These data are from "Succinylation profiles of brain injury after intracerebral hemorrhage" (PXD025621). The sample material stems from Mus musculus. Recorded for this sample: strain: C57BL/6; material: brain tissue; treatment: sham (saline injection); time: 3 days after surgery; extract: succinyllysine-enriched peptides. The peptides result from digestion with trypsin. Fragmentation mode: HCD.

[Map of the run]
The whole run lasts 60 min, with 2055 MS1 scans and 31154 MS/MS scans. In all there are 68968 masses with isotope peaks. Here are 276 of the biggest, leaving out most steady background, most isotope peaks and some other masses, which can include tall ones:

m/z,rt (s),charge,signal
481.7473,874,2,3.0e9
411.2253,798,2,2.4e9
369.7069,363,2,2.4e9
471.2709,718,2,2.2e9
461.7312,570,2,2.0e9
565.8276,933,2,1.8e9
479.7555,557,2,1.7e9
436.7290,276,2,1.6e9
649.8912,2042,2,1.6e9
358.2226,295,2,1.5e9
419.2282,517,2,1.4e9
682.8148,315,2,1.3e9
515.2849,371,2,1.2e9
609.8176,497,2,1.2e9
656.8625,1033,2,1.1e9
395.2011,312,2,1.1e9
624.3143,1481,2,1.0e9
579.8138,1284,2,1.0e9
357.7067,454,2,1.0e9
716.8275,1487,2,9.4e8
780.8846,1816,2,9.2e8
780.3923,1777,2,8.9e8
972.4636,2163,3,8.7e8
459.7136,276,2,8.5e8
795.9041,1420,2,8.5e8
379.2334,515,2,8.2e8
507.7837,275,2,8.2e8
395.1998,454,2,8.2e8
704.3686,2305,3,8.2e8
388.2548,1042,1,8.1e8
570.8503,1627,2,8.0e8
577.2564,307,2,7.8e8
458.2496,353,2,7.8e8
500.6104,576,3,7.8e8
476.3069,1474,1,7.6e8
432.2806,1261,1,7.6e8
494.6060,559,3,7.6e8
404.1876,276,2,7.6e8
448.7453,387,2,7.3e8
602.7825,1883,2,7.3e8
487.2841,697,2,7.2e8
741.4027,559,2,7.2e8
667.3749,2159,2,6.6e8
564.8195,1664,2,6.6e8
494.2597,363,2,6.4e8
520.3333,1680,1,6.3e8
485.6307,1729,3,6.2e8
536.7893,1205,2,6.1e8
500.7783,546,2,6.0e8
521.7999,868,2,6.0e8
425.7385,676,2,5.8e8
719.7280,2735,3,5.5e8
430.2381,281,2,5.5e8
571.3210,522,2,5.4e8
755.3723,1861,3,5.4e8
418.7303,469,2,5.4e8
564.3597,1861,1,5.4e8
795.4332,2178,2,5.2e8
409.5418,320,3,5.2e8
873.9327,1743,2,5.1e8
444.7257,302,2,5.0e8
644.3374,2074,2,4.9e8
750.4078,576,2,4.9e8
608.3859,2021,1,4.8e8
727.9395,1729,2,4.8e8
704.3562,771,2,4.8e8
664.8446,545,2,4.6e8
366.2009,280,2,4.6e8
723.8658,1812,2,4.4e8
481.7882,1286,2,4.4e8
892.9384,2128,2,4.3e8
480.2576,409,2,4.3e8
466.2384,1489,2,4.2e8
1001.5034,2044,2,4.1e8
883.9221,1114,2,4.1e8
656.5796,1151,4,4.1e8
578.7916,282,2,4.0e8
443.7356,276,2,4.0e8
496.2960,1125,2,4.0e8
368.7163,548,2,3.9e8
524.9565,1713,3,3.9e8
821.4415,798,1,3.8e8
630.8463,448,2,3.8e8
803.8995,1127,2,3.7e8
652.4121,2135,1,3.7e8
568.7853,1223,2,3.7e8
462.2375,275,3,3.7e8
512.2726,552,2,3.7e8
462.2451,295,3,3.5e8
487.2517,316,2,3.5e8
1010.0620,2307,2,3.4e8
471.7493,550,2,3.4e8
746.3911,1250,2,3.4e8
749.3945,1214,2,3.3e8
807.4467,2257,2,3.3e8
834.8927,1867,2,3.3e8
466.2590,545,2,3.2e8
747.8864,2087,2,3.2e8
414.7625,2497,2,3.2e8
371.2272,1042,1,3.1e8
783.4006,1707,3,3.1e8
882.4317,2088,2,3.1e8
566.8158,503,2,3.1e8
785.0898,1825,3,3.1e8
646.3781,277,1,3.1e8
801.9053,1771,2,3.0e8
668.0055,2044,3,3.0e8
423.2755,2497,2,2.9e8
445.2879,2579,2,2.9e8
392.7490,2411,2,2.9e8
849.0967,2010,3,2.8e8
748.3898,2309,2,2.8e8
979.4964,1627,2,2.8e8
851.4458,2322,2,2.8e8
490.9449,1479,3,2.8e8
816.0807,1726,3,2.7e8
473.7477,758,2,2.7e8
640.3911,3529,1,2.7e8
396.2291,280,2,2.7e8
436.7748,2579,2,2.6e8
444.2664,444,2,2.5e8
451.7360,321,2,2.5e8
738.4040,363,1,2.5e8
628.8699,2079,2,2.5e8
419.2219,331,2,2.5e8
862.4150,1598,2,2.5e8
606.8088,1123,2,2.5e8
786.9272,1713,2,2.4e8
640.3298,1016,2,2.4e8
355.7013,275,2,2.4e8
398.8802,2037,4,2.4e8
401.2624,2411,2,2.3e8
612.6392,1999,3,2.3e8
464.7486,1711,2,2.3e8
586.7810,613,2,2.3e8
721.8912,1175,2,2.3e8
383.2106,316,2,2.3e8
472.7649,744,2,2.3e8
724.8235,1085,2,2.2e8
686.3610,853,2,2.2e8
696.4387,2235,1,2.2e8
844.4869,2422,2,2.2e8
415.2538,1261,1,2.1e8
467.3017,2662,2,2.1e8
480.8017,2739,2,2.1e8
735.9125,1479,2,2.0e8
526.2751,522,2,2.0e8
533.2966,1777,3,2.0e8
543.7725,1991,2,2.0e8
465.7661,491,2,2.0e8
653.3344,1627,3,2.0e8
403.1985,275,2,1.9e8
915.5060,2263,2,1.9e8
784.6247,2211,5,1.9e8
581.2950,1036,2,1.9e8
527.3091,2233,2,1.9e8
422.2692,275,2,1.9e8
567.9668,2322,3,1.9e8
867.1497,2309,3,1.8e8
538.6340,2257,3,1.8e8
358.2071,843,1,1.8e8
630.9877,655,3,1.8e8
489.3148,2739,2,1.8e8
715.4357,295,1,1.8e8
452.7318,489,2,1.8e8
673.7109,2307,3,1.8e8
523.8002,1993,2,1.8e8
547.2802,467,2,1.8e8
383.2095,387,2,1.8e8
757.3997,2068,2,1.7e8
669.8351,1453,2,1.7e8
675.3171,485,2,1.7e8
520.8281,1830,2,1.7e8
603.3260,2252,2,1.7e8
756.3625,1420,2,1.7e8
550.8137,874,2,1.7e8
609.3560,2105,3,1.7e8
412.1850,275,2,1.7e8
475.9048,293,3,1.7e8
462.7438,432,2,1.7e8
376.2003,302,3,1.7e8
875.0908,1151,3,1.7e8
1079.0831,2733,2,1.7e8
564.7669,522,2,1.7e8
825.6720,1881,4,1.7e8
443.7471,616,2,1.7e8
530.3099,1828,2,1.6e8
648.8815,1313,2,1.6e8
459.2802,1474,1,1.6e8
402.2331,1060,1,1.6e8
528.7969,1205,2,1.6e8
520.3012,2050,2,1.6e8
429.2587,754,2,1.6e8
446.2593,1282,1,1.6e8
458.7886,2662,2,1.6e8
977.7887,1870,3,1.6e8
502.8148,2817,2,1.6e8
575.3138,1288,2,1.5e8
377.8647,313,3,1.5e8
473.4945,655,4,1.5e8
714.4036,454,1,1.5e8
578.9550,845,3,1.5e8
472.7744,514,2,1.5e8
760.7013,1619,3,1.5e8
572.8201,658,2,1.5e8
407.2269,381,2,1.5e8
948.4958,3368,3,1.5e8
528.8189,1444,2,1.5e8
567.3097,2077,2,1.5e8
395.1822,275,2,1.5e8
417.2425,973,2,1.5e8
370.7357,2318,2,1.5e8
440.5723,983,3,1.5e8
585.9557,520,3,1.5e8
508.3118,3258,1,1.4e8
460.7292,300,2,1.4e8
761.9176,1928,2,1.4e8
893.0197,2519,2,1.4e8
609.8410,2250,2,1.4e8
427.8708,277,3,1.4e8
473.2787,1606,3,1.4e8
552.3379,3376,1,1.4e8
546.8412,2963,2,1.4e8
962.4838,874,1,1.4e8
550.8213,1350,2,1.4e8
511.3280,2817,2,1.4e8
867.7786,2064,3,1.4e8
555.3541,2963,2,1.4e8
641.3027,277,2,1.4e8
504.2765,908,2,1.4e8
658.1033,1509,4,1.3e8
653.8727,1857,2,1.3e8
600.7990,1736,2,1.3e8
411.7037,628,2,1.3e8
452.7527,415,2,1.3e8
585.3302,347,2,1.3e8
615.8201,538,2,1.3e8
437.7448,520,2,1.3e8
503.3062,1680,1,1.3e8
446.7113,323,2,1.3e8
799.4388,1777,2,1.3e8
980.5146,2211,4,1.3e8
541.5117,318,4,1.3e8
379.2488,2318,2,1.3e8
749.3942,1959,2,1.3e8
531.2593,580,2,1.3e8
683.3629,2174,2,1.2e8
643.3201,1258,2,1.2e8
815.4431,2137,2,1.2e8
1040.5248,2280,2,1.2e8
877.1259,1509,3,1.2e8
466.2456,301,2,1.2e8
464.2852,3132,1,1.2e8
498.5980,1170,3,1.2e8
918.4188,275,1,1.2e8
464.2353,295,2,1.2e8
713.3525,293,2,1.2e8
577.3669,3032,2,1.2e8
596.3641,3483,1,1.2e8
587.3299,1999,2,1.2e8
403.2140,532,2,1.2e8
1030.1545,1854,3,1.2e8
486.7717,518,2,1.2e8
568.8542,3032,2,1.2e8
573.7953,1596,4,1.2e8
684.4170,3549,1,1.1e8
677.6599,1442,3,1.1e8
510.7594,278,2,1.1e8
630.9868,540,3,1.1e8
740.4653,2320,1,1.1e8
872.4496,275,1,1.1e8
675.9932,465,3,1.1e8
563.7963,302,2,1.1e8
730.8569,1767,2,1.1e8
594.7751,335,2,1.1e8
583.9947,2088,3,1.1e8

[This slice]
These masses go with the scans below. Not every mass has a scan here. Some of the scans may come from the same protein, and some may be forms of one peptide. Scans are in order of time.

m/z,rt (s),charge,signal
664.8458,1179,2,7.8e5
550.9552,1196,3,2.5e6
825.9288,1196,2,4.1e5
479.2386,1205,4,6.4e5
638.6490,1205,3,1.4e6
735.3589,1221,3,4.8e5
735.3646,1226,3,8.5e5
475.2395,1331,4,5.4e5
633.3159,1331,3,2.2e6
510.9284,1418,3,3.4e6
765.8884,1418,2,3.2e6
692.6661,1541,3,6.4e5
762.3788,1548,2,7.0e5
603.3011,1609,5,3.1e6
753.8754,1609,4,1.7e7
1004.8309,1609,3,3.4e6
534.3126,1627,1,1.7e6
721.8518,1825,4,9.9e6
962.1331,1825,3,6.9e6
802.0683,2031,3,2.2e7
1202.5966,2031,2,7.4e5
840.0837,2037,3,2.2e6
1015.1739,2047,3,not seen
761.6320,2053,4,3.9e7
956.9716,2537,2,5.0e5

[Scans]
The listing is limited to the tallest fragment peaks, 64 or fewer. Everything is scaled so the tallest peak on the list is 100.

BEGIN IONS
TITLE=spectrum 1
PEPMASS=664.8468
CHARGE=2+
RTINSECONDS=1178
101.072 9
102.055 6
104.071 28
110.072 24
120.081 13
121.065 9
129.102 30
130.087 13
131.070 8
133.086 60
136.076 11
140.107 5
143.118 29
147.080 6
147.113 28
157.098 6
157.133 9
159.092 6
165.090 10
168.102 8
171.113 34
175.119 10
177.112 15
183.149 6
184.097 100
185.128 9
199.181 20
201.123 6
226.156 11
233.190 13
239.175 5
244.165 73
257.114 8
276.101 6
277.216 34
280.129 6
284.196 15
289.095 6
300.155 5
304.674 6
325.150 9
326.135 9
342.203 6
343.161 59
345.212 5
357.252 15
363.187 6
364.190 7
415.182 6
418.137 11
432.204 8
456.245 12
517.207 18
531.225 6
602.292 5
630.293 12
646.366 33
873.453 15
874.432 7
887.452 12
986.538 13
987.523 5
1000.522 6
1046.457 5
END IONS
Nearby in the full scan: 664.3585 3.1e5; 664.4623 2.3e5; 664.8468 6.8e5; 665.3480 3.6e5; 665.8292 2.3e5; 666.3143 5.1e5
ID: NK(succ)IC(cam)QEVLPK
Probability: 90%
Fragment ions:
- immonium Q, 101.072
- immonium E, 102.055
- y1-H2O, 129.102
- y1-NH3, 130.087
- y1, 147.113
- y2-H2O, 226.156
- y2, 244.165
- b2-H2O, 325.150
- b2-NH3, 326.135
- internal-EVL, 342.203
- b2, 343.161
- y3, 357.252
- internal-C(cam)QE, 418.137
- b3, 456.245
- internal-C(cam)QEV, 517.207
- internal-IC(cam)QE, 531.225
- internal-K(succ)IC(cam)Q, 630.293
- y7, 873.453
- y8, 986.538

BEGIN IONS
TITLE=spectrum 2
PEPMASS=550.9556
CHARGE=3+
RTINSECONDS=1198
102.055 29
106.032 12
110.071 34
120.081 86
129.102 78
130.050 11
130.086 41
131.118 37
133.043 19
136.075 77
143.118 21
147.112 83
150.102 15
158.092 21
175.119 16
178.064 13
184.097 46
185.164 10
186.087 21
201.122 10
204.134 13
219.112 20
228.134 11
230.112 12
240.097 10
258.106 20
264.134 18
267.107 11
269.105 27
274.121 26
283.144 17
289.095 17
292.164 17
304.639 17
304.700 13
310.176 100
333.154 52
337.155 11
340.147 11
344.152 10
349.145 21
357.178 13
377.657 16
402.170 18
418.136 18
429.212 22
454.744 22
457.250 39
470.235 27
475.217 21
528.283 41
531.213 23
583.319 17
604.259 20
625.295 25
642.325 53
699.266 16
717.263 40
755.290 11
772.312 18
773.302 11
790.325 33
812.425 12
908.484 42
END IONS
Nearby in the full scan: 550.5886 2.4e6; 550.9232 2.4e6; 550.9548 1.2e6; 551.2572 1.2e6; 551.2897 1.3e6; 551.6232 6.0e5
ID: IC(cam)QEVLPK(succ)IHEGK
Probability: 90%
Fragment ions:
- immonium E, 102.055
- immonium H, 110.071
- y1-H2O, 129.102
- y1-NH3, 130.086
- immonium C(cam), 133.043
- y1, 147.112
- y2, 204.134
- b2, 274.121
- y5++, 292.164
- internal-QEV, 357.178
- internal-C(cam)QE, 418.136
- y7++, 454.744
- y4, 470.235
- y5, 583.319
- y7, 908.484

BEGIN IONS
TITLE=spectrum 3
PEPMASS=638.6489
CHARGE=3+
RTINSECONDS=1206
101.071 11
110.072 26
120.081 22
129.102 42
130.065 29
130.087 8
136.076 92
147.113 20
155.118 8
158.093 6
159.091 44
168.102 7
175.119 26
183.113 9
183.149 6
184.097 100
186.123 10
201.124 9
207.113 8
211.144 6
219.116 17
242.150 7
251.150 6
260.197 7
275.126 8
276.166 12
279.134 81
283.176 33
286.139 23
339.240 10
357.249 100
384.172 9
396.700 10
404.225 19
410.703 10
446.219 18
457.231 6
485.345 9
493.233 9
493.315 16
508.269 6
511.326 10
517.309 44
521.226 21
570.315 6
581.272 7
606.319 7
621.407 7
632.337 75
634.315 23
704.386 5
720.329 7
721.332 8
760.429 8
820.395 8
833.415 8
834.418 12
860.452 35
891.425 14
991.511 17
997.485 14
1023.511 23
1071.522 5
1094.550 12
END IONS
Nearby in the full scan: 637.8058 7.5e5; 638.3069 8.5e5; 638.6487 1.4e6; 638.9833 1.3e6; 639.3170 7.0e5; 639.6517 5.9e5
ID: M(ox)VHHLWAYK(succ)DLQTR
Probability: 90%
Fragment ions:
- immonium Q, 101.071
- immonium H, 110.072
- immonium Y, 136.076
- y1-NH3, 158.093
- immonium W, 159.091
- y1, 175.119
- b2-CH4SO, 183.113
- a2, 219.116
- internal-LQ, 242.150
- internal-HL, 251.150
- internal-HH, 275.126
- y2, 276.166
- b3, 384.172
- y3, 404.225
- b6++, 410.703
- b7++, 446.219
- b4-CH4SO, 457.231
- a4, 493.233
- internal-HLWA, 508.269
- y4, 517.309
- b4, 521.226
- b5-CH4SO, 570.315
- a5, 606.319
- y5, 632.337
- b5, 634.315
- b6, 820.395
- y12++, 834.418
- y6, 860.452
- b7, 891.425
- y7, 1023.511
- y8, 1094.550

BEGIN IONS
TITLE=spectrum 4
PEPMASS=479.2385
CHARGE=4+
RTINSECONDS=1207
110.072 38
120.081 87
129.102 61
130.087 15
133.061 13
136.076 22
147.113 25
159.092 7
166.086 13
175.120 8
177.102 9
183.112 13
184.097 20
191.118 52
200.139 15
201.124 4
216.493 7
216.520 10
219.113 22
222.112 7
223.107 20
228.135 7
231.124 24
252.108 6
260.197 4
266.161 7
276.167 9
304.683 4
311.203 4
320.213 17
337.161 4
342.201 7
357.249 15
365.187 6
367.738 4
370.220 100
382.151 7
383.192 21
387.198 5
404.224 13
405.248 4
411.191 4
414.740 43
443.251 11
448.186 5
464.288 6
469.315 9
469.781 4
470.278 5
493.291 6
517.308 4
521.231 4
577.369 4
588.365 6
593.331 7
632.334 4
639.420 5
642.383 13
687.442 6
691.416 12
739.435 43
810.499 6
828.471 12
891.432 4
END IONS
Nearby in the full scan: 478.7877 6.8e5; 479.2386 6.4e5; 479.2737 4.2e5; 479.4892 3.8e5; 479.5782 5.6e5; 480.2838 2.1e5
Same neutral mass as scan 3, in a different charge state and at about the same time. Shared peaks include that scan's b4, b7, y1, y2, y3, y4 and y5.
ID: M(ox)VHHLWAYK(succ)DLQTR
Probability: 70%
Fragment ions:
- immonium H, 110.072
- immonium Y, 136.076
- immonium W, 159.092
- y1, 175.120
- b2-CH4SO, 183.112
- a2, 219.113
- b4-H2O++, 252.108
- y2, 276.167
- y3-NH3, 387.198
- y3, 404.224
- y4, 517.308
- b4, 521.231
- y5, 632.334
- b7, 891.432

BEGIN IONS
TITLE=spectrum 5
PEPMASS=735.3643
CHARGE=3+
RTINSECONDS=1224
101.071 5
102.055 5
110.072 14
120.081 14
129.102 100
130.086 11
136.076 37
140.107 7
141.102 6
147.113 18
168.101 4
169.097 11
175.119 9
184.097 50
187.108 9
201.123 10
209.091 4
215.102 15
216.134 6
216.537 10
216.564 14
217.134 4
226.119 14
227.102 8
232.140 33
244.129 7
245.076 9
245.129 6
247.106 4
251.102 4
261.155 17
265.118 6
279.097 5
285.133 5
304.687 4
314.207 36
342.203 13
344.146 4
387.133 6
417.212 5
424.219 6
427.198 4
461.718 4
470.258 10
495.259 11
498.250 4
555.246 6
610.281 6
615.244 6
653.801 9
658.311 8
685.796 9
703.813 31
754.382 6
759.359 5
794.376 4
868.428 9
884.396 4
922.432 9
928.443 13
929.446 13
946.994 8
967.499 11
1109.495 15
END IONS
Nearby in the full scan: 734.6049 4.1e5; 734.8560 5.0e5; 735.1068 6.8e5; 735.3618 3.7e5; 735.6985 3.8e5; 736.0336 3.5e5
ID: K(succ)LQFHNVKPEC(cam)LDAYNK
Probability: 90%
Fragment ions:
- immonium Q, 101.071
- immonium E, 102.055
- immonium H, 110.072
- immonium F, 120.081
- y1-H2O, 129.102
- y1-NH3, 130.086
- immonium Y, 136.076
- y1, 147.113
- a1, 201.123
- y2-NH3, 244.129
- y2, 261.155
- a2, 314.207
- b2, 342.203
- internal-PEC(cam), 387.133
- y3, 424.219
- b3, 470.258
- y4, 495.259
- y9++, 555.246
- y5, 610.281
- internal-PEC(cam)LD, 615.244
- b5, 754.382
- y13++, 794.376
- b6, 868.428
- b7, 967.499
- y9, 1109.495

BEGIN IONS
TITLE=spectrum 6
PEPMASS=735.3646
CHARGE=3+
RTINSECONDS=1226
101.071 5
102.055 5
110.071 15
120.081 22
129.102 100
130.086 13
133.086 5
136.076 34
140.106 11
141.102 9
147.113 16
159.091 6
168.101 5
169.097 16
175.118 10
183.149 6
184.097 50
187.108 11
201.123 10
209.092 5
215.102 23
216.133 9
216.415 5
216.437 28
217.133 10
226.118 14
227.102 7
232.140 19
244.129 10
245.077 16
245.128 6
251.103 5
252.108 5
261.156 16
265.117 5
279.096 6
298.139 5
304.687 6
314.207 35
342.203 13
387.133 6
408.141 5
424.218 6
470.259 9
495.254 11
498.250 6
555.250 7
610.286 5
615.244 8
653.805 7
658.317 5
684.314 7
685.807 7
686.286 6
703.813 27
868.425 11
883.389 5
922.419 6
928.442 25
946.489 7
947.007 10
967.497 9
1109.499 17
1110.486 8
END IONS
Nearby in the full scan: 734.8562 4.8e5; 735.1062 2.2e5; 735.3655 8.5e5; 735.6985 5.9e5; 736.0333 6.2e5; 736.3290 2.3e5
The same precursor as scan 5 and at about the same time. The peaks in common include that scan's b7, y1, y2, y3, y4, y5, y9 and y9++.
ID: K(succ)LQFHNVKPEC(cam)LDAYNK
Probability: 90%
Fragment ions:
- immonium Q, 101.071
- immonium E, 102.055
- immonium H, 110.071
- immonium F, 120.081
- y1-H2O, 129.102
- y1-NH3, 130.086
- immonium Y, 136.076
- y1, 147.113
- a1, 201.123
- y2-NH3, 244.129
- y2, 261.156
- a2, 314.207
- b2, 342.203
- internal-PEC(cam), 387.133
- y3, 424.218
- b3, 470.259
- y4, 495.254
- internal-FHNV, 498.250
- y9++, 555.250
- y5, 610.286
- internal-PEC(cam)LD, 615.244
- internal-PEC(cam)LDA, 686.286
- b6, 868.425
- y7, 883.389
- b7, 967.497
- y9, 1109.499

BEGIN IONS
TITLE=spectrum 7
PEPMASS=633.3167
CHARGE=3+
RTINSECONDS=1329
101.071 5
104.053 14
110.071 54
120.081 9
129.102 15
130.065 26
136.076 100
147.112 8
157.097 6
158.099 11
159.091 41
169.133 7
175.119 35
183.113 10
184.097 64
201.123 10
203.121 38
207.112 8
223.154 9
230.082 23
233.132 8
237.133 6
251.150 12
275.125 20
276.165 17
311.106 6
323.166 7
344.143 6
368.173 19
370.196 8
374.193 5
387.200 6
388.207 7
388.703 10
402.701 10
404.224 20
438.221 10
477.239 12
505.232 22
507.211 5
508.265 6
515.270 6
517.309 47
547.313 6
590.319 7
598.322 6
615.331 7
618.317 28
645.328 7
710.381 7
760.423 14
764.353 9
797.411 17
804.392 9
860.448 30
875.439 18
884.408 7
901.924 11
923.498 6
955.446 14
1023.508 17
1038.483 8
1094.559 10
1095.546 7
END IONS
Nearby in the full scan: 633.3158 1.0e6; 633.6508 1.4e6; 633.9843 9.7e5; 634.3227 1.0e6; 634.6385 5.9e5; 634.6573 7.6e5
Relative to scan 3, this peptide measures about 16.00 Da lighter. Shared peaks include that scan's y1, y2, y3, y4, y6, y7 and y8. Moved by the same mass, divided by the ion's charge: scan 3's b3 to 368.173, b4 to 505.232, b5 to 618.317, b6 to 804.392, b6++ to 402.701.
ID: MVHHLWAYK(succ)DLQTR
Probability: 90%
Fragment ions:
- immonium Q, 101.071
- immonium M, 104.053
- immonium H, 110.071
- immonium Y, 136.076
- immonium W, 159.091
- y1, 175.119
- a2, 203.121
- internal-HL-CO, 223.154
- internal-VH, 237.133
- internal-HL, 251.150
- internal-HH, 275.125
- y2, 276.165
- internal-K(succ)D, 344.143
- b3, 368.173
- internal-VHH, 374.193
- y3-NH3, 387.200
- internal-HHL, 388.207
- b6++, 402.701
- y3, 404.224
- b7++, 438.221
- a4, 477.239
- b4, 505.232
- internal-YK(succ)D, 507.211
- internal-HLWA, 508.265
- y4, 517.309
- a5, 590.319
- b5, 618.317
- b6, 804.392
- y6, 860.448
- b7, 875.439
- y7, 1023.508
- b8, 1038.483
- y8, 1094.559

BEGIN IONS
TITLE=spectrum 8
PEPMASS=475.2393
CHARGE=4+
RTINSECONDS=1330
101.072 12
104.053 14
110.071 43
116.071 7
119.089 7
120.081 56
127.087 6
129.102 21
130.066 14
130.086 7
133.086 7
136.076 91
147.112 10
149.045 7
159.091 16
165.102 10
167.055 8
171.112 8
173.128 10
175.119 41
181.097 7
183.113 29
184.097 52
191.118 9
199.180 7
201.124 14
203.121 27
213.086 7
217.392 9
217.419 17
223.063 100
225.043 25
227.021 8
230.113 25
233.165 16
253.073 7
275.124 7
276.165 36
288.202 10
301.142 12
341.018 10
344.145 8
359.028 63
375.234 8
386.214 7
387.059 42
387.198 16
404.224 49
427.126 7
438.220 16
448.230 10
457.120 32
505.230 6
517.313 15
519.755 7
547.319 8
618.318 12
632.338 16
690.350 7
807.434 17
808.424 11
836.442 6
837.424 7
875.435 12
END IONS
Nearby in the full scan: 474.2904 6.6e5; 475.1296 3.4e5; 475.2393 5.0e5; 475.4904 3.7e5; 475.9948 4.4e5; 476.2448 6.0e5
Same neutral mass as scan 7, in a different charge state and at about the same time. Recurring here: that scan's b4, b5, b7, b7++, y1, y2, y3 and y4.
ID: MVHHLWAYK(succ)DLQTR
Probability: 90%
Fragment ions:
- immonium Q, 101.072
- immonium M, 104.053
- immonium H, 110.071
- immonium Y, 136.076
- immonium W, 159.091
- y1, 175.119
- a2, 203.121
- y2, 276.165
- y3-H2O, 386.214
- y3-NH3, 387.198
- y3, 404.224
- b7++, 438.220
- b4, 505.230
- y4, 517.313
- b8++, 519.755
- b5, 618.318
- y5, 632.338
- b7, 875.435

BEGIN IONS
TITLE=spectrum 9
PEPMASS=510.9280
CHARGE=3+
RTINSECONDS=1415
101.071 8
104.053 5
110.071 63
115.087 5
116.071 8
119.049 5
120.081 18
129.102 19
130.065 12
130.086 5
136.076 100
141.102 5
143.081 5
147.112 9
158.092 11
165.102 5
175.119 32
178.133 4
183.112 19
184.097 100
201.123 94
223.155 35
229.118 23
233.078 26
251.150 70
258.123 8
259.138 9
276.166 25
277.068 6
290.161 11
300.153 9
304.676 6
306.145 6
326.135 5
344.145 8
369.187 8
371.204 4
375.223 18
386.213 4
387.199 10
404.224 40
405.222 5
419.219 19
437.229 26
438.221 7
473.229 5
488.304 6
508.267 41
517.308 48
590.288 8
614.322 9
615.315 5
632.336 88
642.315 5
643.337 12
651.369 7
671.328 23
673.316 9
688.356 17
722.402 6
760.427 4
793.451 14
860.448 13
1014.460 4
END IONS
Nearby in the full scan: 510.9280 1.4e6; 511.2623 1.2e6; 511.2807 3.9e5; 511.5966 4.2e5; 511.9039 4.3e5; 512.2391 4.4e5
Relative to scan 8, the neutral mass is about 367.17 Da lighter. The peaks in common include scan 8's y1, y2, y3, y4 and y5. Moved by the same mass: scan 8's b5 to 251.150 (b2 here), b7 to 508.267 (b4 here).
ID: HLWAYK(succ)DLQTR
Probability: 90%
Fragment ions:
- immonium Q, 101.071
- immonium H, 110.071
- immonium Y, 136.076
- y1-NH3, 158.092
- y1, 175.119
- internal-DL-CO, 201.123
- a2, 223.155
- internal-DL, 229.118
- b2, 251.150
- internal-WA, 258.123
- y2-NH3, 259.138
- y2, 276.166
- internal-K(succ)D, 344.145
- y3-H2O, 386.213
- y3-NH3, 387.199
- y3, 404.224
- b3-H2O, 419.219
- b3, 437.229
- b4, 508.267
- y4, 517.308
- y5-H2O, 614.322
- y5-NH3, 615.315
- y5, 632.336
- a5, 643.337
- b5, 671.328
- y10-H2O++, 688.356
- y6, 860.448
- b7, 1014.460

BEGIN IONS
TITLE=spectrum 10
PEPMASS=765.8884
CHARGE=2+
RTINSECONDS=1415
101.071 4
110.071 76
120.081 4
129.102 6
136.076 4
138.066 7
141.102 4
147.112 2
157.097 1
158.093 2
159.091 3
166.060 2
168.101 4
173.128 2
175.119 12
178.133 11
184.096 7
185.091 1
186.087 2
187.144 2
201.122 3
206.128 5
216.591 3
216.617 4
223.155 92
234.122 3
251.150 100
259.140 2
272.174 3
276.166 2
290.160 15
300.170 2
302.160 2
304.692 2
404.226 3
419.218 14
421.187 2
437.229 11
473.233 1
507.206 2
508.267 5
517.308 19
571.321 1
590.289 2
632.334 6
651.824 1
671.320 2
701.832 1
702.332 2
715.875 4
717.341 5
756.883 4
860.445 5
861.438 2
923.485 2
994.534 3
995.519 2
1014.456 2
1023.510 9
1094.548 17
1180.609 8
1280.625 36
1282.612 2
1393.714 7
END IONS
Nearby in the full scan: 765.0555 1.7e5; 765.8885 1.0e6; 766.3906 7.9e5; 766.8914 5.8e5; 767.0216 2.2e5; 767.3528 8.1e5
The same neutral mass as scan 9, at another charge and at about the same time. The peaks in common include that scan's b4, b7, y1, y2, y3, y4, y5 and y6.
ID: HLWAYK(succ)DLQTR
Probability: 90%
Fragment ions:
- immonium Q, 101.071
- immonium H, 110.071
- immonium Y, 136.076
- y1-NH3, 158.093
- immonium W, 159.091
- y1, 175.119
- a2, 223.155
- b2, 251.150
- y2-NH3, 259.140
- internal-LW-CO, 272.174
- y2, 276.166
- internal-LW, 300.170
- y3, 404.226
- b3-H2O, 419.218
- internal-WAY, 421.187
- b3, 437.229
- internal-YK(succ)D, 507.206
- b4, 508.267
- y4, 517.308
- y5, 632.334
- precursor-H2O++, 756.883
- y6, 860.445
- b7, 1014.456
- y7, 1023.510
- y8, 1094.548
- y9, 1280.625
- y10, 1393.714

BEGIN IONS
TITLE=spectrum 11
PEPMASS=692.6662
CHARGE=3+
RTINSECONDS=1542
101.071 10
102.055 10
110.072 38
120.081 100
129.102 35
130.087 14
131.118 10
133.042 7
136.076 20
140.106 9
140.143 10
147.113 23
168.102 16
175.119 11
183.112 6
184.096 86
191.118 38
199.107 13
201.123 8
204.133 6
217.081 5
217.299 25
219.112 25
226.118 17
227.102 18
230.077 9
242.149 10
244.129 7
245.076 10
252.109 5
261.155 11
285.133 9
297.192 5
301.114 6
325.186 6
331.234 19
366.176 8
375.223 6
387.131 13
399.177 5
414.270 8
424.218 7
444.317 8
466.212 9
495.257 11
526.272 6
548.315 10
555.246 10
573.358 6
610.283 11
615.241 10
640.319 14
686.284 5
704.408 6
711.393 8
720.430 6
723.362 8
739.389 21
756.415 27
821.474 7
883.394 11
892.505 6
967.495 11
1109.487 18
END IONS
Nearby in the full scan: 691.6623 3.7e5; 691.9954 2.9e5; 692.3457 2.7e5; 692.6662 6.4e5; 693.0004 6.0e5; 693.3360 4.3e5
Relative to scan 5, this peptide measures about 128.09 Da lighter. The peaks in common include that scan's y1, y2, y3, y4, y5, y9 and y9++.
ID: LQFHNVK(succ)PEC(cam)LDAYNK
Probability: 99%
Fragment ions:
- immonium Q, 101.071
- immonium E, 102.055
- immonium H, 110.072
- immonium F, 120.081
- y1-H2O, 129.102
- y1-NH3, 130.087
- immonium C(cam), 133.042
- immonium Y, 136.076
- y1, 147.113
- b2, 242.149
- y2-NH3, 244.129
- y2, 261.155
- internal-PEC(cam), 387.131
- internal-FHN, 399.177
- y3, 424.218
- y4, 495.257
- b4, 526.272
- y9++, 555.246
- y5, 610.283
- internal-K(succ)PEC(cam), 615.241
- b5, 640.319
- internal-PEC(cam)LDA, 686.284
- a6, 711.393
- y6, 723.362
- b6, 739.389
- y7, 883.394
- b7, 967.495
- y9, 1109.487

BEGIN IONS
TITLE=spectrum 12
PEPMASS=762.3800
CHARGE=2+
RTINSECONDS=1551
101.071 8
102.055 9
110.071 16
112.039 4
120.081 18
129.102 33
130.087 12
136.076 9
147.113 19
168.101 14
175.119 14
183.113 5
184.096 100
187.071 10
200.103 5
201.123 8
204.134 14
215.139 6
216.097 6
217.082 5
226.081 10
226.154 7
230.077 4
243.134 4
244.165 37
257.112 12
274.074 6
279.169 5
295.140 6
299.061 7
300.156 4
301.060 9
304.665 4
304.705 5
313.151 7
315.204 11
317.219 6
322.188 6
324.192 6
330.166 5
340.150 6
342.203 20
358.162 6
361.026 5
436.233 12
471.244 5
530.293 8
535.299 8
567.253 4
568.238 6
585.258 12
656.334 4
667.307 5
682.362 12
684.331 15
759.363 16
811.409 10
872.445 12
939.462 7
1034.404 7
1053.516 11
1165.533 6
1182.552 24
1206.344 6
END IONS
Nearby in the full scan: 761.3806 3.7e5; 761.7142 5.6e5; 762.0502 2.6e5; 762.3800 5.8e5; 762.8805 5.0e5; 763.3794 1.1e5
ID: LK(succ)ENQEFVNFR
Probability: 99%
Fragment ions:
- immonium Q, 101.071
- immonium E, 102.055
- immonium F, 120.081
- y1, 175.119
- y2, 322.188
- b2-H2O, 324.192
- b2, 342.203
- y3, 436.233
- b3, 471.244
- y4, 535.299
- y5, 682.362
- y6, 811.409
- y7, 939.462
- y8, 1053.516
- y9-NH3, 1165.533
- y9, 1182.552

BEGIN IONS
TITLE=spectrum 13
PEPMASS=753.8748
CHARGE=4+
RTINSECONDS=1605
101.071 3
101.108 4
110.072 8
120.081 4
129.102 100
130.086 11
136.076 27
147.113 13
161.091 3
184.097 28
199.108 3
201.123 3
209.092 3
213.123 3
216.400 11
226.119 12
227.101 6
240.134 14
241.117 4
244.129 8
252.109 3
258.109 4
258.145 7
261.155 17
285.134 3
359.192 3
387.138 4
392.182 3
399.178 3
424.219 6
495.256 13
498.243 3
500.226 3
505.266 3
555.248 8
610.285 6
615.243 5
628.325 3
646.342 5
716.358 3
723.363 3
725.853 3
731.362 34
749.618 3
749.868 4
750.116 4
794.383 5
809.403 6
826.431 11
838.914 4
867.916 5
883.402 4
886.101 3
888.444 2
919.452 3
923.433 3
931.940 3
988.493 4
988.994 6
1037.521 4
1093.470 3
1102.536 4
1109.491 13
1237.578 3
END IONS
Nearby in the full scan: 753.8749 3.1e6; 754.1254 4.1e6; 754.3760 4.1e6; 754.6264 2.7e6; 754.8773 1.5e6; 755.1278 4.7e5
Compared with scan 6, the neutral mass is about 808.40 Da heavier. The peaks in common include scan 6's y1, y2, y3, y4, y5, y7, y9 and y9++.
ID: KETSSLYK(succ)LQFHNVKPEC(cam)LDAYNK
Probability: 99%
Fragment ions:
- immonium Q, 101.071
- a1, 101.108
- immonium H, 110.072
- immonium F, 120.081
- y1-H2O, 129.102
- y1-NH3, 130.086
- immonium Y, 136.076
- y1, 147.113
- internal-PE-CO, 199.108
- internal-SL, 201.123
- internal-PE-H2O, 209.092
- internal-PE, 227.101
- b2-H2O, 240.134
- b2-NH3, 241.117
- y2-NH3, 244.129
- internal-HN, 252.109
- b2, 258.145
- y2, 261.155
- internal-FH, 285.134
- b3, 359.192
- internal-YK(succ), 392.182
- internal-FHN, 399.178
- y3, 424.219
- y4, 495.256
- internal-FHNV, 498.243
- internal-LYK(succ), 505.266
- y9++, 555.248
- y5, 610.285
- internal-PEC(cam)LD, 615.243
- b6-H2O, 628.325
- b6, 646.342
- y6, 723.363
- y12++, 725.853
- precursor-NH3++++, 749.618
- precursor-NH3++++ isotope, 749.868
- precursor-NH3++++ 2nd isotope, 750.116
- y13++, 794.383
- b7, 809.403
- b13++, 838.914
- y14++, 867.916
- y7, 883.402
- b14++, 888.444
- y15-NH3++, 923.433
- y15++, 931.940
- y16++, 988.493
- y16++ isotope, 988.994
- b8, 1037.521
- y17++, 1102.536
- y9, 1109.491
- y10, 1237.578

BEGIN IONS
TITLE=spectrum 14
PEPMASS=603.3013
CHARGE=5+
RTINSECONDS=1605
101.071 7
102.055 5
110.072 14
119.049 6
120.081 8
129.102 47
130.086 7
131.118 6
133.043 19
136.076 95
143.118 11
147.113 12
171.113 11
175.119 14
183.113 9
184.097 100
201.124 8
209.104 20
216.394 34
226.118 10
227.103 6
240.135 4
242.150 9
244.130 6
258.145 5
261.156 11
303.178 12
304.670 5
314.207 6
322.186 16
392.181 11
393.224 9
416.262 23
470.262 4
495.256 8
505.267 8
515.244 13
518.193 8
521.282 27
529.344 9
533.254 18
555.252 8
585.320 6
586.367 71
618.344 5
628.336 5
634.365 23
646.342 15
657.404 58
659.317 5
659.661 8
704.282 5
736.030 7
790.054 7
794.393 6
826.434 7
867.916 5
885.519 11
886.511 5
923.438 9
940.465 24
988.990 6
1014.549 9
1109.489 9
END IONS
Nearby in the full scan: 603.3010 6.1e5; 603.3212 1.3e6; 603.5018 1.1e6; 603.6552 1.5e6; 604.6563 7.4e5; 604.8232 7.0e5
Same neutral mass as scan 13, at another charge and at about the same time. Shared peaks include scan 13's b6, y1, y2, y4, y9, y9++, y13++ and y14++.
ID: KETSSLYK(succ)LQFHNVKPEC(cam)LDAYNK
Probability: 90%
Fragment ions:
- immonium Q, 101.071
- immonium E, 102.055
- immonium H, 110.072
- immonium F, 120.081
- y1-H2O, 129.102
- y1-NH3, 130.086
- immonium C(cam), 133.043
- immonium Y, 136.076
- y1, 147.113
- b2-H2O, 240.135
- y2-NH3, 244.130
- b2, 258.145
- y2, 261.156
- internal-K(succ)LQ, 470.262
- y4, 495.256
- internal-LYK(succ), 505.267
- b5-H2O, 515.244
- internal-EC(cam)LD, 518.193
- b5, 533.254
- y9++, 555.252
- a6, 618.344
- b6-H2O, 628.336
- b6, 646.342
- y13++, 794.393
- y14++, 867.916
- y15-NH3++, 923.438
- y9, 1109.489

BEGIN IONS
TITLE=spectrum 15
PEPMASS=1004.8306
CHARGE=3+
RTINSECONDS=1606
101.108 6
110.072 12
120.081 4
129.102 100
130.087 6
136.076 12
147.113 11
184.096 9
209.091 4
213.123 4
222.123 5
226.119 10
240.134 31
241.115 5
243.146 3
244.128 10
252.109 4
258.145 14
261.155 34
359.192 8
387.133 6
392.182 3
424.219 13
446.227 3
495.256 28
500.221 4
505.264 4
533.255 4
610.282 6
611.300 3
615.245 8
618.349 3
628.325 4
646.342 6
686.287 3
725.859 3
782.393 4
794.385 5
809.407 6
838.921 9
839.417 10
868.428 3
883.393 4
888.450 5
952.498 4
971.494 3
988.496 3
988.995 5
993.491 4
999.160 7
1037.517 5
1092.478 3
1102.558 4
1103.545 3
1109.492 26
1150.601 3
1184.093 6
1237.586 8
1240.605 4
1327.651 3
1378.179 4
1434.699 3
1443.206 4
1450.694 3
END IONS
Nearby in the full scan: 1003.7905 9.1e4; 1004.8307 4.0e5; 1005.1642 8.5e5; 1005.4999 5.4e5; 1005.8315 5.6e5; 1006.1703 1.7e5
The same neutral mass as scan 13, in a different charge state and at about the same time. The peaks in common include that scan's y5, y7, y9, y10, y12++, y13++, y16++ and y17++.
ID: KETSSLYK(succ)LQFHNVKPEC(cam)LDAYNK
Probability: 99%
Fragment ions:
- a1, 101.108
- immonium H, 110.072
- immonium F, 120.081
- y1-H2O, 129.102
- y1-NH3, 130.087
- immonium Y, 136.076
- y1, 147.113
- b2-H2O, 240.134
- b2-NH3, 241.115
- y2-H2O, 243.146
- y2-NH3, 244.128
- internal-HN, 252.109
- b2, 258.145
- y2, 261.155
- b3, 359.192
- internal-PEC(cam), 387.133
- internal-YK(succ), 392.182
- y3, 424.219
- b4, 446.227
- y4, 495.256
- internal-PEC(cam)L, 500.221
- a5, 505.264
- b5, 533.255
- y5, 610.282
- internal-PEC(cam)LD, 615.245
- a6, 618.349
- b6-H2O, 628.325
- b6, 646.342
- y12++, 725.859
- y13++, 794.385
- b7, 809.407
- b13++, 838.921
- b13++ isotope, 839.417
- y7, 883.393
- b14++, 888.450
- b15++, 952.498
- y16++, 988.496
- y16++ isotope, 988.995
- precursor-NH3+++, 999.160
- b8, 1037.517
- y9-NH3, 1092.478
- y17++, 1102.558
- y9, 1109.492
- b9, 1150.601
- y10, 1237.586
- y19++, 1240.605
- y21++, 1327.651
- y22++, 1378.179
- y12, 1450.694

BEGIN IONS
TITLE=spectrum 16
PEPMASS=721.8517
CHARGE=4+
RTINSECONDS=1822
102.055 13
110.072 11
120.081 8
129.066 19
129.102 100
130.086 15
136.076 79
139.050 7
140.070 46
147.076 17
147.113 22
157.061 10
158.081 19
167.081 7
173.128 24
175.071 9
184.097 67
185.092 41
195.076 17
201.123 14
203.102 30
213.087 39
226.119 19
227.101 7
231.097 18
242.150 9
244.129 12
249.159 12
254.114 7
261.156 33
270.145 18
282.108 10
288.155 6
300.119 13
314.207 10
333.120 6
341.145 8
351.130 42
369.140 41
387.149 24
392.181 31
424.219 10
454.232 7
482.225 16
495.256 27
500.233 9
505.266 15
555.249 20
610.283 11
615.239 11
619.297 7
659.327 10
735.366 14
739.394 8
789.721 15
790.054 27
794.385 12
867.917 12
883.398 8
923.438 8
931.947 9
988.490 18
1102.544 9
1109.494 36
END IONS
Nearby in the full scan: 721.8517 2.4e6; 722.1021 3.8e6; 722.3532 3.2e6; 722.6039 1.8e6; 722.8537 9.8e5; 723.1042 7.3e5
Relative to scan 15, the neutral mass is about 128.09 Da lighter. Shared peaks include that scan's y3, y4, y5, y7, y9, y13++, y16++ and y17++. Moved by the same mass: that scan's b3 to 231.097 (b2 here).
ID: ETSSLYK(succ)LQFHNVKPEC(cam)LDAYNK
Probability: 99%
Fragment ions:
- a1, 102.055
- immonium H, 110.072
- immonium F, 120.081
- y1-H2O, 129.102
- y1-NH3, 130.086
- immonium Y, 136.076
- internal-SS-CO, 147.076
- y1, 147.113
- internal-SS-H2O, 157.061
- internal-SL-CO, 173.128
- internal-SS, 175.071
- internal-SL, 201.123
- a2, 203.102
- b2-H2O, 213.087
- internal-PE, 227.101
- b2, 231.097
- internal-LQ, 242.150
- y2-NH3, 244.129
- y2, 261.156
- internal-SSL-H2O, 270.145
- internal-SSL, 288.155
- b3-H2O, 300.119
- b4-H2O, 387.149
- internal-YK(succ), 392.181
- y3, 424.219
- y4, 495.256
- b5-H2O, 500.233
- internal-LYK(succ), 505.266
- y9++, 555.249
- y5, 610.283
- y10++, 619.297
- y16+++, 659.327
- y17+++, 735.366
- y18+++, 789.721
- y18+++ isotope, 790.054
- y13++, 794.385
- y14++, 867.917
- y7, 883.398
- y15-NH3++, 923.438
- y15++, 931.947
- y16++, 988.490
- y17++, 1102.544
- y9, 1109.494

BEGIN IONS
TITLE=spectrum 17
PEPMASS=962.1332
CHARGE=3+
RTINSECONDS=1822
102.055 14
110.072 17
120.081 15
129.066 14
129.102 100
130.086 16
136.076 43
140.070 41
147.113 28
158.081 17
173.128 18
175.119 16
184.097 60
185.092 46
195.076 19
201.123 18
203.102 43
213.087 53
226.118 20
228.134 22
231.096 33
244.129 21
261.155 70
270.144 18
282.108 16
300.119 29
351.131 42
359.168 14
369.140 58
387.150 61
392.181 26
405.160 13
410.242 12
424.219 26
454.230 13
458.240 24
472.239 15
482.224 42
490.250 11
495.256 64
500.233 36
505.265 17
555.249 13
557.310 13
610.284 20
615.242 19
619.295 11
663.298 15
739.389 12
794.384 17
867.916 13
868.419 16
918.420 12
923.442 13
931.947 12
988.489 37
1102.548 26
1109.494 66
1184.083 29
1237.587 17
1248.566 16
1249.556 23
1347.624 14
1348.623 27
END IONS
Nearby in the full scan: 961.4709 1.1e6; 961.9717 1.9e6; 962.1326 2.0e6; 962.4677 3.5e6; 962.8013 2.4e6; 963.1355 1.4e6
The same neutral mass as scan 16, in a different charge state and at about the same time. Recurring here: that scan's y9, y9++, y10++, y13++, y14++, y15++, y16++ and y17++.
ID: ETSSLYK(succ)LQFHNVKPEC(cam)LDAYNK
Probability: 99%
Fragment ions:
- a1, 102.055
- immonium H, 110.072
- immonium F, 120.081
- y1-H2O, 129.102
- y1-NH3, 130.086
- immonium Y, 136.076
- y1, 147.113
- internal-SL-CO, 173.128
- internal-SL, 201.123
- a2, 203.102
- b2-H2O, 213.087
- b2, 231.096
- y2-NH3, 244.129
- y2, 261.155
- b3-H2O, 300.119
- b4-H2O, 387.150
- internal-YK(succ), 392.181
- b4, 405.160
- y3, 424.219
- y4, 495.256
- b5-H2O, 500.233
- internal-LYK(succ), 505.265
- y9++, 555.249
- y5, 610.284
- internal-PEC(cam)LD, 615.242
- y10++, 619.295
- b6-H2O, 663.298
- y13++, 794.384
- y14++, 867.916
- y14++ isotope, 868.419
- y15-NH3++, 923.442
- y15++, 931.947
- y16++, 988.489
- y17++, 1102.548
- y9, 1109.494
- y18++, 1184.083
- y10, 1237.587

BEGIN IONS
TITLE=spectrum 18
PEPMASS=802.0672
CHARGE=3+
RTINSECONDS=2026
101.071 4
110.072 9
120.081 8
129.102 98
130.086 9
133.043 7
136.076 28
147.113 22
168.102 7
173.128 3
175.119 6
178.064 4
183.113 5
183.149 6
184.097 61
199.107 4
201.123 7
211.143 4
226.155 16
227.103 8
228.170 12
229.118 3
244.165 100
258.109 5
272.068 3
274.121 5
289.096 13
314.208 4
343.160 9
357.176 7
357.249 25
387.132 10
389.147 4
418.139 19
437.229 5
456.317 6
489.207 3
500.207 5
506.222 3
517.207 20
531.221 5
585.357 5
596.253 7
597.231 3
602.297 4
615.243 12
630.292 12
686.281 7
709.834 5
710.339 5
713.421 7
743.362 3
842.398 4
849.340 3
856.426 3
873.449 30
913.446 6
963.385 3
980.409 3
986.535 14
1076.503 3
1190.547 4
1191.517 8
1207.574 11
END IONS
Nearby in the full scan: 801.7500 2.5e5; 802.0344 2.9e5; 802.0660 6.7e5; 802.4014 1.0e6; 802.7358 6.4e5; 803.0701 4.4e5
Against scan 1, this peptide measures about 1075.50 Da heavier. Recurring here: that scan's y1, y2, y3, y7 and y8.
ID: VKPEC(cam)LDAYNK(succ)IC(cam)QEVLPK
Probability: 90%
Fragment ions:
- immonium Q, 101.071
- y1-H2O, 129.102
- y1-NH3, 130.086
- immonium C(cam), 133.043
- immonium Y, 136.076
- y1, 147.113
- b2-NH3, 211.143
- y2-H2O, 226.155
- b2, 228.170
- y2, 244.165
- internal-QEV, 357.176
- y3, 357.249
- internal-PEC(cam), 387.132
- internal-C(cam)LD, 389.147
- internal-C(cam)QE, 418.139
- y7++, 437.229
- y4, 456.317
- internal-YNK(succ), 506.222
- internal-C(cam)QEV, 517.207
- internal-IC(cam)QE, 531.221
- y5, 585.357
- internal-PEC(cam)LD, 615.243
- internal-K(succ)IC(cam)Q, 630.292
- internal-PEC(cam)LDA, 686.281
- b11++, 709.834
- b11++ isotope, 710.339
- y6, 713.421
- b7, 842.398
- y7-NH3, 856.426
- y7, 873.449
- b8, 913.446
- y8, 986.535
- b9, 1076.503
- b10, 1190.547

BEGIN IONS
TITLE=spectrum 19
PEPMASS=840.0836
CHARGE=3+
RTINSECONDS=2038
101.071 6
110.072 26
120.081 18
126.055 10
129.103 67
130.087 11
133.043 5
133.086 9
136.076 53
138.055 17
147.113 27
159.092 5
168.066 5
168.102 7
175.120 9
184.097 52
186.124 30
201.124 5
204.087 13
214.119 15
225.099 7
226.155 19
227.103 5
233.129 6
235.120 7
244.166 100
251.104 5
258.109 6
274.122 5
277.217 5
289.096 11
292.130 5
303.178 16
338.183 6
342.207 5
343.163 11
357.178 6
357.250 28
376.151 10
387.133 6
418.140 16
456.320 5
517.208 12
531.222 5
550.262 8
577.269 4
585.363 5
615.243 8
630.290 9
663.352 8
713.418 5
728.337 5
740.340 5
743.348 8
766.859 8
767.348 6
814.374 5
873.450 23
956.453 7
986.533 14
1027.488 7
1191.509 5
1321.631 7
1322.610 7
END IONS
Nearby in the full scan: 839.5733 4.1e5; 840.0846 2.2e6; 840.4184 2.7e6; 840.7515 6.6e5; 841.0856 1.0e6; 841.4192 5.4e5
Compared with scan 18, the neutral mass is about 114.05 Da heavier. Recurring here: scan 18's y1, y2, y3, y4, y5, y6, y7 and y8. Moved by the same mass, divided by the ion's charge: that scan's b7 to 956.453 (b8 here), b8 to 1027.488 (b9 here), b11++ to 766.859 (b12++ here).
ID: NVKPEC(cam)LDAYNK(succ)IC(cam)QEVLPK
Probability: 90%
Fragment ions:
- immonium Q, 101.071
- y1-H2O, 129.103
- y1-NH3, 130.087
- immonium C(cam), 133.043
- immonium Y, 136.076
- y1, 147.113
- a2, 186.124
- b2, 214.119
- y2-H2O, 226.155
- internal-PE, 227.103
- y2, 244.166
- internal-QE, 258.109
- internal-C(cam)L, 274.122
- internal-C(cam)Q, 289.096
- internal-NK(succ), 343.163
- internal-QEV, 357.178
- y3, 357.250
- internal-PEC(cam), 387.133
- internal-C(cam)QE, 418.140
- y4, 456.320
- internal-C(cam)QEV, 517.208
- internal-IC(cam)QE, 531.222
- y5, 585.363
- internal-PEC(cam)LD, 615.243
- internal-K(succ)IC(cam)Q, 630.290
- y6, 713.418
- b6, 728.337
- b12++, 766.859
- y7, 873.450
- b8, 956.453
- y8, 986.533
- b9, 1027.488

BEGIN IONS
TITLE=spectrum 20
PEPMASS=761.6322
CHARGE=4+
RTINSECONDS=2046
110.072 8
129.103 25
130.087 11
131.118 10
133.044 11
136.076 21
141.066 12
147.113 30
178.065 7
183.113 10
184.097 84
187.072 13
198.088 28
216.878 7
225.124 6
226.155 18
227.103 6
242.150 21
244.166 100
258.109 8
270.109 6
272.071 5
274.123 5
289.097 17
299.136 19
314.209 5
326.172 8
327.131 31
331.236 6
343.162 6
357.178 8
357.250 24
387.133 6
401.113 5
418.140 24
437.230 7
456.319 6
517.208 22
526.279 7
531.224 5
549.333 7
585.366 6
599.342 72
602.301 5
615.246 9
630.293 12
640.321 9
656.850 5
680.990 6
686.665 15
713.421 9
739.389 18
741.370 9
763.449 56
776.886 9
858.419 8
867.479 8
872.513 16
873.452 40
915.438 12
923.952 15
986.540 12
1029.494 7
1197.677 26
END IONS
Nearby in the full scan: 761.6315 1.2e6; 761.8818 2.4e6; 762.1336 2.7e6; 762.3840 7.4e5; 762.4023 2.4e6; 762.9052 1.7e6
Compared with scan 19, the neutral mass is about 525.27 Da heavier. Recurring here: that scan's y1, y2, y3, y4, y5, y6, y7 and y8. Shifted by that mass, divided by the ion's charge: scan 19's b2 to 739.389 (b6 here), b12++ to 1029.494 (b16++ here).
ID: LQFHNVKPEC(cam)LDAYNK(succ)IC(cam)QEVLPK
Probability: 99%
Fragment ions:
- immonium H, 110.072
- y1-H2O, 129.103
- y1-NH3, 130.087
- immonium C(cam), 133.044
- immonium Y, 136.076
- y1, 147.113
- b2-NH3, 225.124
- y2-H2O, 226.155
- b2, 242.150
- y2, 244.166
- internal-QEV, 357.178
- y3, 357.250
- internal-PEC(cam), 387.133
- internal-C(cam)QE, 418.140
- y7++, 437.230
- y4, 456.319
- internal-C(cam)QEV, 517.208
- b4, 526.279
- internal-IC(cam)QE, 531.224
- y5, 585.366
- internal-PEC(cam)LD, 615.246
- internal-K(succ)IC(cam)Q, 630.293
- b5, 640.321
- b16+++, 686.665
- y6, 713.421
- b6, 739.389
- b12++, 741.370
- b13++, 776.886
- b14++, 858.419
- b7, 867.479
- y7, 873.452
- b15++, 915.438
- y8, 986.540
- b16++, 1029.494

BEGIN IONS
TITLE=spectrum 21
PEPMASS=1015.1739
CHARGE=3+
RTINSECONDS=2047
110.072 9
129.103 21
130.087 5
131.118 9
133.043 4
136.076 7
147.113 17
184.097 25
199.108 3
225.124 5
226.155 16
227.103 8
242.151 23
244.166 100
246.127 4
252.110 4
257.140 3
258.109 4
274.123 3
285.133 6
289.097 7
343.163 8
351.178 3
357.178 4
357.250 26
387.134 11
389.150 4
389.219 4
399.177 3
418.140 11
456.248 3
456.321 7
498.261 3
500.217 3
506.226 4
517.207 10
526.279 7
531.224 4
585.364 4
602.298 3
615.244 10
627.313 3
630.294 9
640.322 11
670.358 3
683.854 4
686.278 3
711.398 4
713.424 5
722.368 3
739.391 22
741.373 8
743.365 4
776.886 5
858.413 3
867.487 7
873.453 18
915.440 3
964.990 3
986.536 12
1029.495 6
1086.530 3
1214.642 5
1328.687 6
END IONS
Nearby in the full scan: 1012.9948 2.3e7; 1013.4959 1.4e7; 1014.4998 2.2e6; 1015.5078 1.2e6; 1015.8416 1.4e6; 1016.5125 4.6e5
Same neutral mass as scan 20, at another charge and at about the same time. Recurring here: that scan's y1, y2, y3, y4, y5, y6, y7 and y8.
ID: LQFHNVKPEC(cam)LDAYNK(succ)IC(cam)QEVLPK
Probability: 99%
Fragment ions:
- immonium H, 110.072
- y1-H2O, 129.103
- y1-NH3, 130.087
- immonium C(cam), 133.043
- immonium Y, 136.076
- y1, 147.113
- internal-PE-CO, 199.108
- b2-NH3, 225.124
- y2-H2O, 226.155
- internal-PE, 227.103
- b2, 242.151
- y2, 244.166
- internal-C(cam)L-CO, 246.127
- internal-HN, 252.110
- internal-FH-CO, 257.140
- internal-QE, 258.109
- internal-C(cam)L, 274.123
- internal-FH, 285.133
- internal-C(cam)Q, 289.097
- internal-NK(succ), 343.163
- internal-HNV, 351.178
- internal-QEV, 357.178
- y3, 357.250
- internal-PEC(cam), 387.134
- internal-C(cam)LD, 389.150
- b3, 389.219
- internal-FHN, 399.177
- internal-C(cam)QE, 418.140
- internal-NK(succ)I, 456.248
- y4, 456.321
- internal-PEC(cam)L, 500.217
- internal-YNK(succ), 506.226
- internal-C(cam)QEV, 517.207
- b4, 526.279
- internal-IC(cam)QE, 531.224
- y5, 585.364
- internal-PEC(cam)LD, 615.244
- b10++, 627.313
- internal-K(succ)IC(cam)Q, 630.294
- b5, 640.322
- b11++, 683.854
- a6, 711.398
- y6, 713.424
- b6-NH3, 722.368
- b6, 739.391
- b12++, 741.373
- b13++, 776.886
- b14++, 858.413
- b7, 867.487
- y7, 873.453
- b15++, 915.440
- y8, 986.536
- b16++, 1029.495
- y9, 1214.642
- y10, 1328.687

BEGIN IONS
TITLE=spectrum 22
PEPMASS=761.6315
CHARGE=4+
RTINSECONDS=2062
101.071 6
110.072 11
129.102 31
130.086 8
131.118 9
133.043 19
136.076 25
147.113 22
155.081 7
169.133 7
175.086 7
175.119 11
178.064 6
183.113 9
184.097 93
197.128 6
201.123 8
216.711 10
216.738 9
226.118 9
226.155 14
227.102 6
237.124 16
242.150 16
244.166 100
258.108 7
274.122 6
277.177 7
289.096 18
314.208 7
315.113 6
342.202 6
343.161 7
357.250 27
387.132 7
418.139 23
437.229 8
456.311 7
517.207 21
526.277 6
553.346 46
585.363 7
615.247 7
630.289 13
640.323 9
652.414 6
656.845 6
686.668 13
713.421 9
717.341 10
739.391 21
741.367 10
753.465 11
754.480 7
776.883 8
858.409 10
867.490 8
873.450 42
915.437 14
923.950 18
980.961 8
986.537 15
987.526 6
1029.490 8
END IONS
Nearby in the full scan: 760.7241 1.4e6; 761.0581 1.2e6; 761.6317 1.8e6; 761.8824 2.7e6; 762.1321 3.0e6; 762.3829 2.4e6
Same precursor as scan 20 and at about the same time. The peaks in common include scan 20's y1, y2, y3, y5, y6, y7, y7++ and y8.
ID: LQFHNVKPEC(cam)LDAYNK(succ)IC(cam)QEVLPK
Probability: 99%
Fragment ions:
- immonium Q, 101.071
- immonium H, 110.072
- y1-H2O, 129.102
- y1-NH3, 130.086
- immonium C(cam), 133.043
- immonium Y, 136.076
- y1, 147.113
- y2-H2O, 226.155
- internal-PE, 227.102
- b2, 242.150
- y2, 244.166
- internal-QE, 258.108
- internal-C(cam)L, 274.122
- internal-C(cam)Q, 289.096
- internal-K(succ)I-CO, 314.208
- internal-K(succ)I, 342.202
- internal-NK(succ), 343.161
- y3, 357.250
- internal-PEC(cam), 387.132
- internal-C(cam)QE, 418.139
- y7++, 437.229
- internal-C(cam)QEV, 517.207
- b4, 526.277
- y5, 585.363
- internal-PEC(cam)LD, 615.247
- internal-K(succ)IC(cam)Q, 630.289
- b5, 640.323
- b16+++, 686.668
- y6, 713.421
- b6, 739.391
- b12++, 741.367
- b13++, 776.883
- b14++, 858.409
- b7, 867.490
- y7, 873.450
- b15++, 915.437
- y8, 986.537
- b16++, 1029.490

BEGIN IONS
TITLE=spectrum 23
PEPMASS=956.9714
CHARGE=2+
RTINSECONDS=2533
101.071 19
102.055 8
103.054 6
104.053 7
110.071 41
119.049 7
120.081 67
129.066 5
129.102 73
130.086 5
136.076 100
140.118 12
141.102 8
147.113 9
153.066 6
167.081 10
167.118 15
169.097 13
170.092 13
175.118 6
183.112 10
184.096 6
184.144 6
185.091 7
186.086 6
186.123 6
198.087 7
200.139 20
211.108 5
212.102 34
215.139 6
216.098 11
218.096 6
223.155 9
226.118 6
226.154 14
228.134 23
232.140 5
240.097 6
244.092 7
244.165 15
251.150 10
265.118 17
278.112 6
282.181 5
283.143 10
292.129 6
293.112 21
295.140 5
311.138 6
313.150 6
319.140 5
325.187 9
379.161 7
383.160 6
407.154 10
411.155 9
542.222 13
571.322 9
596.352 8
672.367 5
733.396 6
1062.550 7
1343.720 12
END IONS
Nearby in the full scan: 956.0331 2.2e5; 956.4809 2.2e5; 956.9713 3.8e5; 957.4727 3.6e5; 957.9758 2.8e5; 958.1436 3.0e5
ID: YEGGYPALTEVMNK(succ)LK
Probability: 90%
Fragment ions:
- immonium E, 102.055
- immonium M, 104.053
- y1-H2O, 129.102
- y1-NH3, 130.086
- immonium Y, 136.076
- y1, 147.113
- internal-EGG, 244.092
- a2, 265.118
- internal-GGY, 278.112
- internal-PAL, 282.181
- b2, 293.112
- a4, 379.161
- b4, 407.154
- y11++, 672.367
- y5, 733.396
- y8, 1062.550
- y11, 1343.720

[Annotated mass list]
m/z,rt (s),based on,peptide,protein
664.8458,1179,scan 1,NK(succ)IC(cam)QEVLPK,Nipsnap2
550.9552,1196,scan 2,IC(cam)QEVLPK(succ)IHEGK,Nipsnap2
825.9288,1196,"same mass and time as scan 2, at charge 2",IC(cam)QEVLPK(succ)IHEGK,Nipsnap2
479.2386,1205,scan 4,M(ox)VHHLWAYK(succ)DLQTR (uncertain),"a variant or close relative of Nipsnap2, if the peptide is right"
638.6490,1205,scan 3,M(ox)VHHLWAYK(succ)DLQTR,a variant or close relative of Nipsnap2
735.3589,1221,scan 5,K(succ)LQFHNVKPEC(cam)LDAYNK,Nipsnap2
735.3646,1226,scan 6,K(succ)LQFHNVKPEC(cam)LDAYNK,Nipsnap2
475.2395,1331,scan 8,MVHHLWAYK(succ)DLQTR,a variant or close relative of Nipsnap2
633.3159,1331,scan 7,MVHHLWAYK(succ)DLQTR,a variant or close relative of Nipsnap2
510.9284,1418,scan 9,HLWAYK(succ)DLQTR,a variant or close relative of Nipsnap2
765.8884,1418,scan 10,HLWAYK(succ)DLQTR,a variant or close relative of Nipsnap2
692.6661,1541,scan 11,LQFHNVK(succ)PEC(cam)LDAYNK,Nipsnap2
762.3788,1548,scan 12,LK(succ)ENQEFVNFR,Nipsnap2
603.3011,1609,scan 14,KETSSLYK(succ)LQFHNVKPEC(cam)LDAYNK,Nipsnap2
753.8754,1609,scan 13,KETSSLYK(succ)LQFHNVKPEC(cam)LDAYNK,Nipsnap2
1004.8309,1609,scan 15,KETSSLYK(succ)LQFHNVKPEC(cam)LDAYNK,Nipsnap2
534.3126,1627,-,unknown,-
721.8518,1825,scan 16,ETSSLYK(succ)LQFHNVKPEC(cam)LDAYNK,Nipsnap2
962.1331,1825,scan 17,ETSSLYK(succ)LQFHNVKPEC(cam)LDAYNK,Nipsnap2
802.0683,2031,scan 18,VKPEC(cam)LDAYNK(succ)IC(cam)QEVLPK,Nipsnap2
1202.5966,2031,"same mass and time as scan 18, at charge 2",VKPEC(cam)LDAYNK(succ)IC(cam)QEVLPK,Nipsnap2
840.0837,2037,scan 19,NVKPEC(cam)LDAYNK(succ)IC(cam)QEVLPK,Nipsnap2
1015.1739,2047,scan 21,LQFHNVKPEC(cam)LDAYNK(succ)IC(cam)QEVLPK,Nipsnap2
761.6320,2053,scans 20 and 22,LQFHNVKPEC(cam)LDAYNK(succ)IC(cam)QEVLPK,Nipsnap2
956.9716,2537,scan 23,YEGGYPALTEVMNK(succ)LK,Nipsnap2

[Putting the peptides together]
- Scans 1, 2, 3, 5, 6, 7, 8, 9, 10, 11, 12, 13, 14, 15, 16, 17, 18, 19, 20, 21, 22 and 23: 13 peptides of Protein NipSnap homolog 2 (Nipsnap2, O55126) or of its close relatives. Scan 4 may belong here too.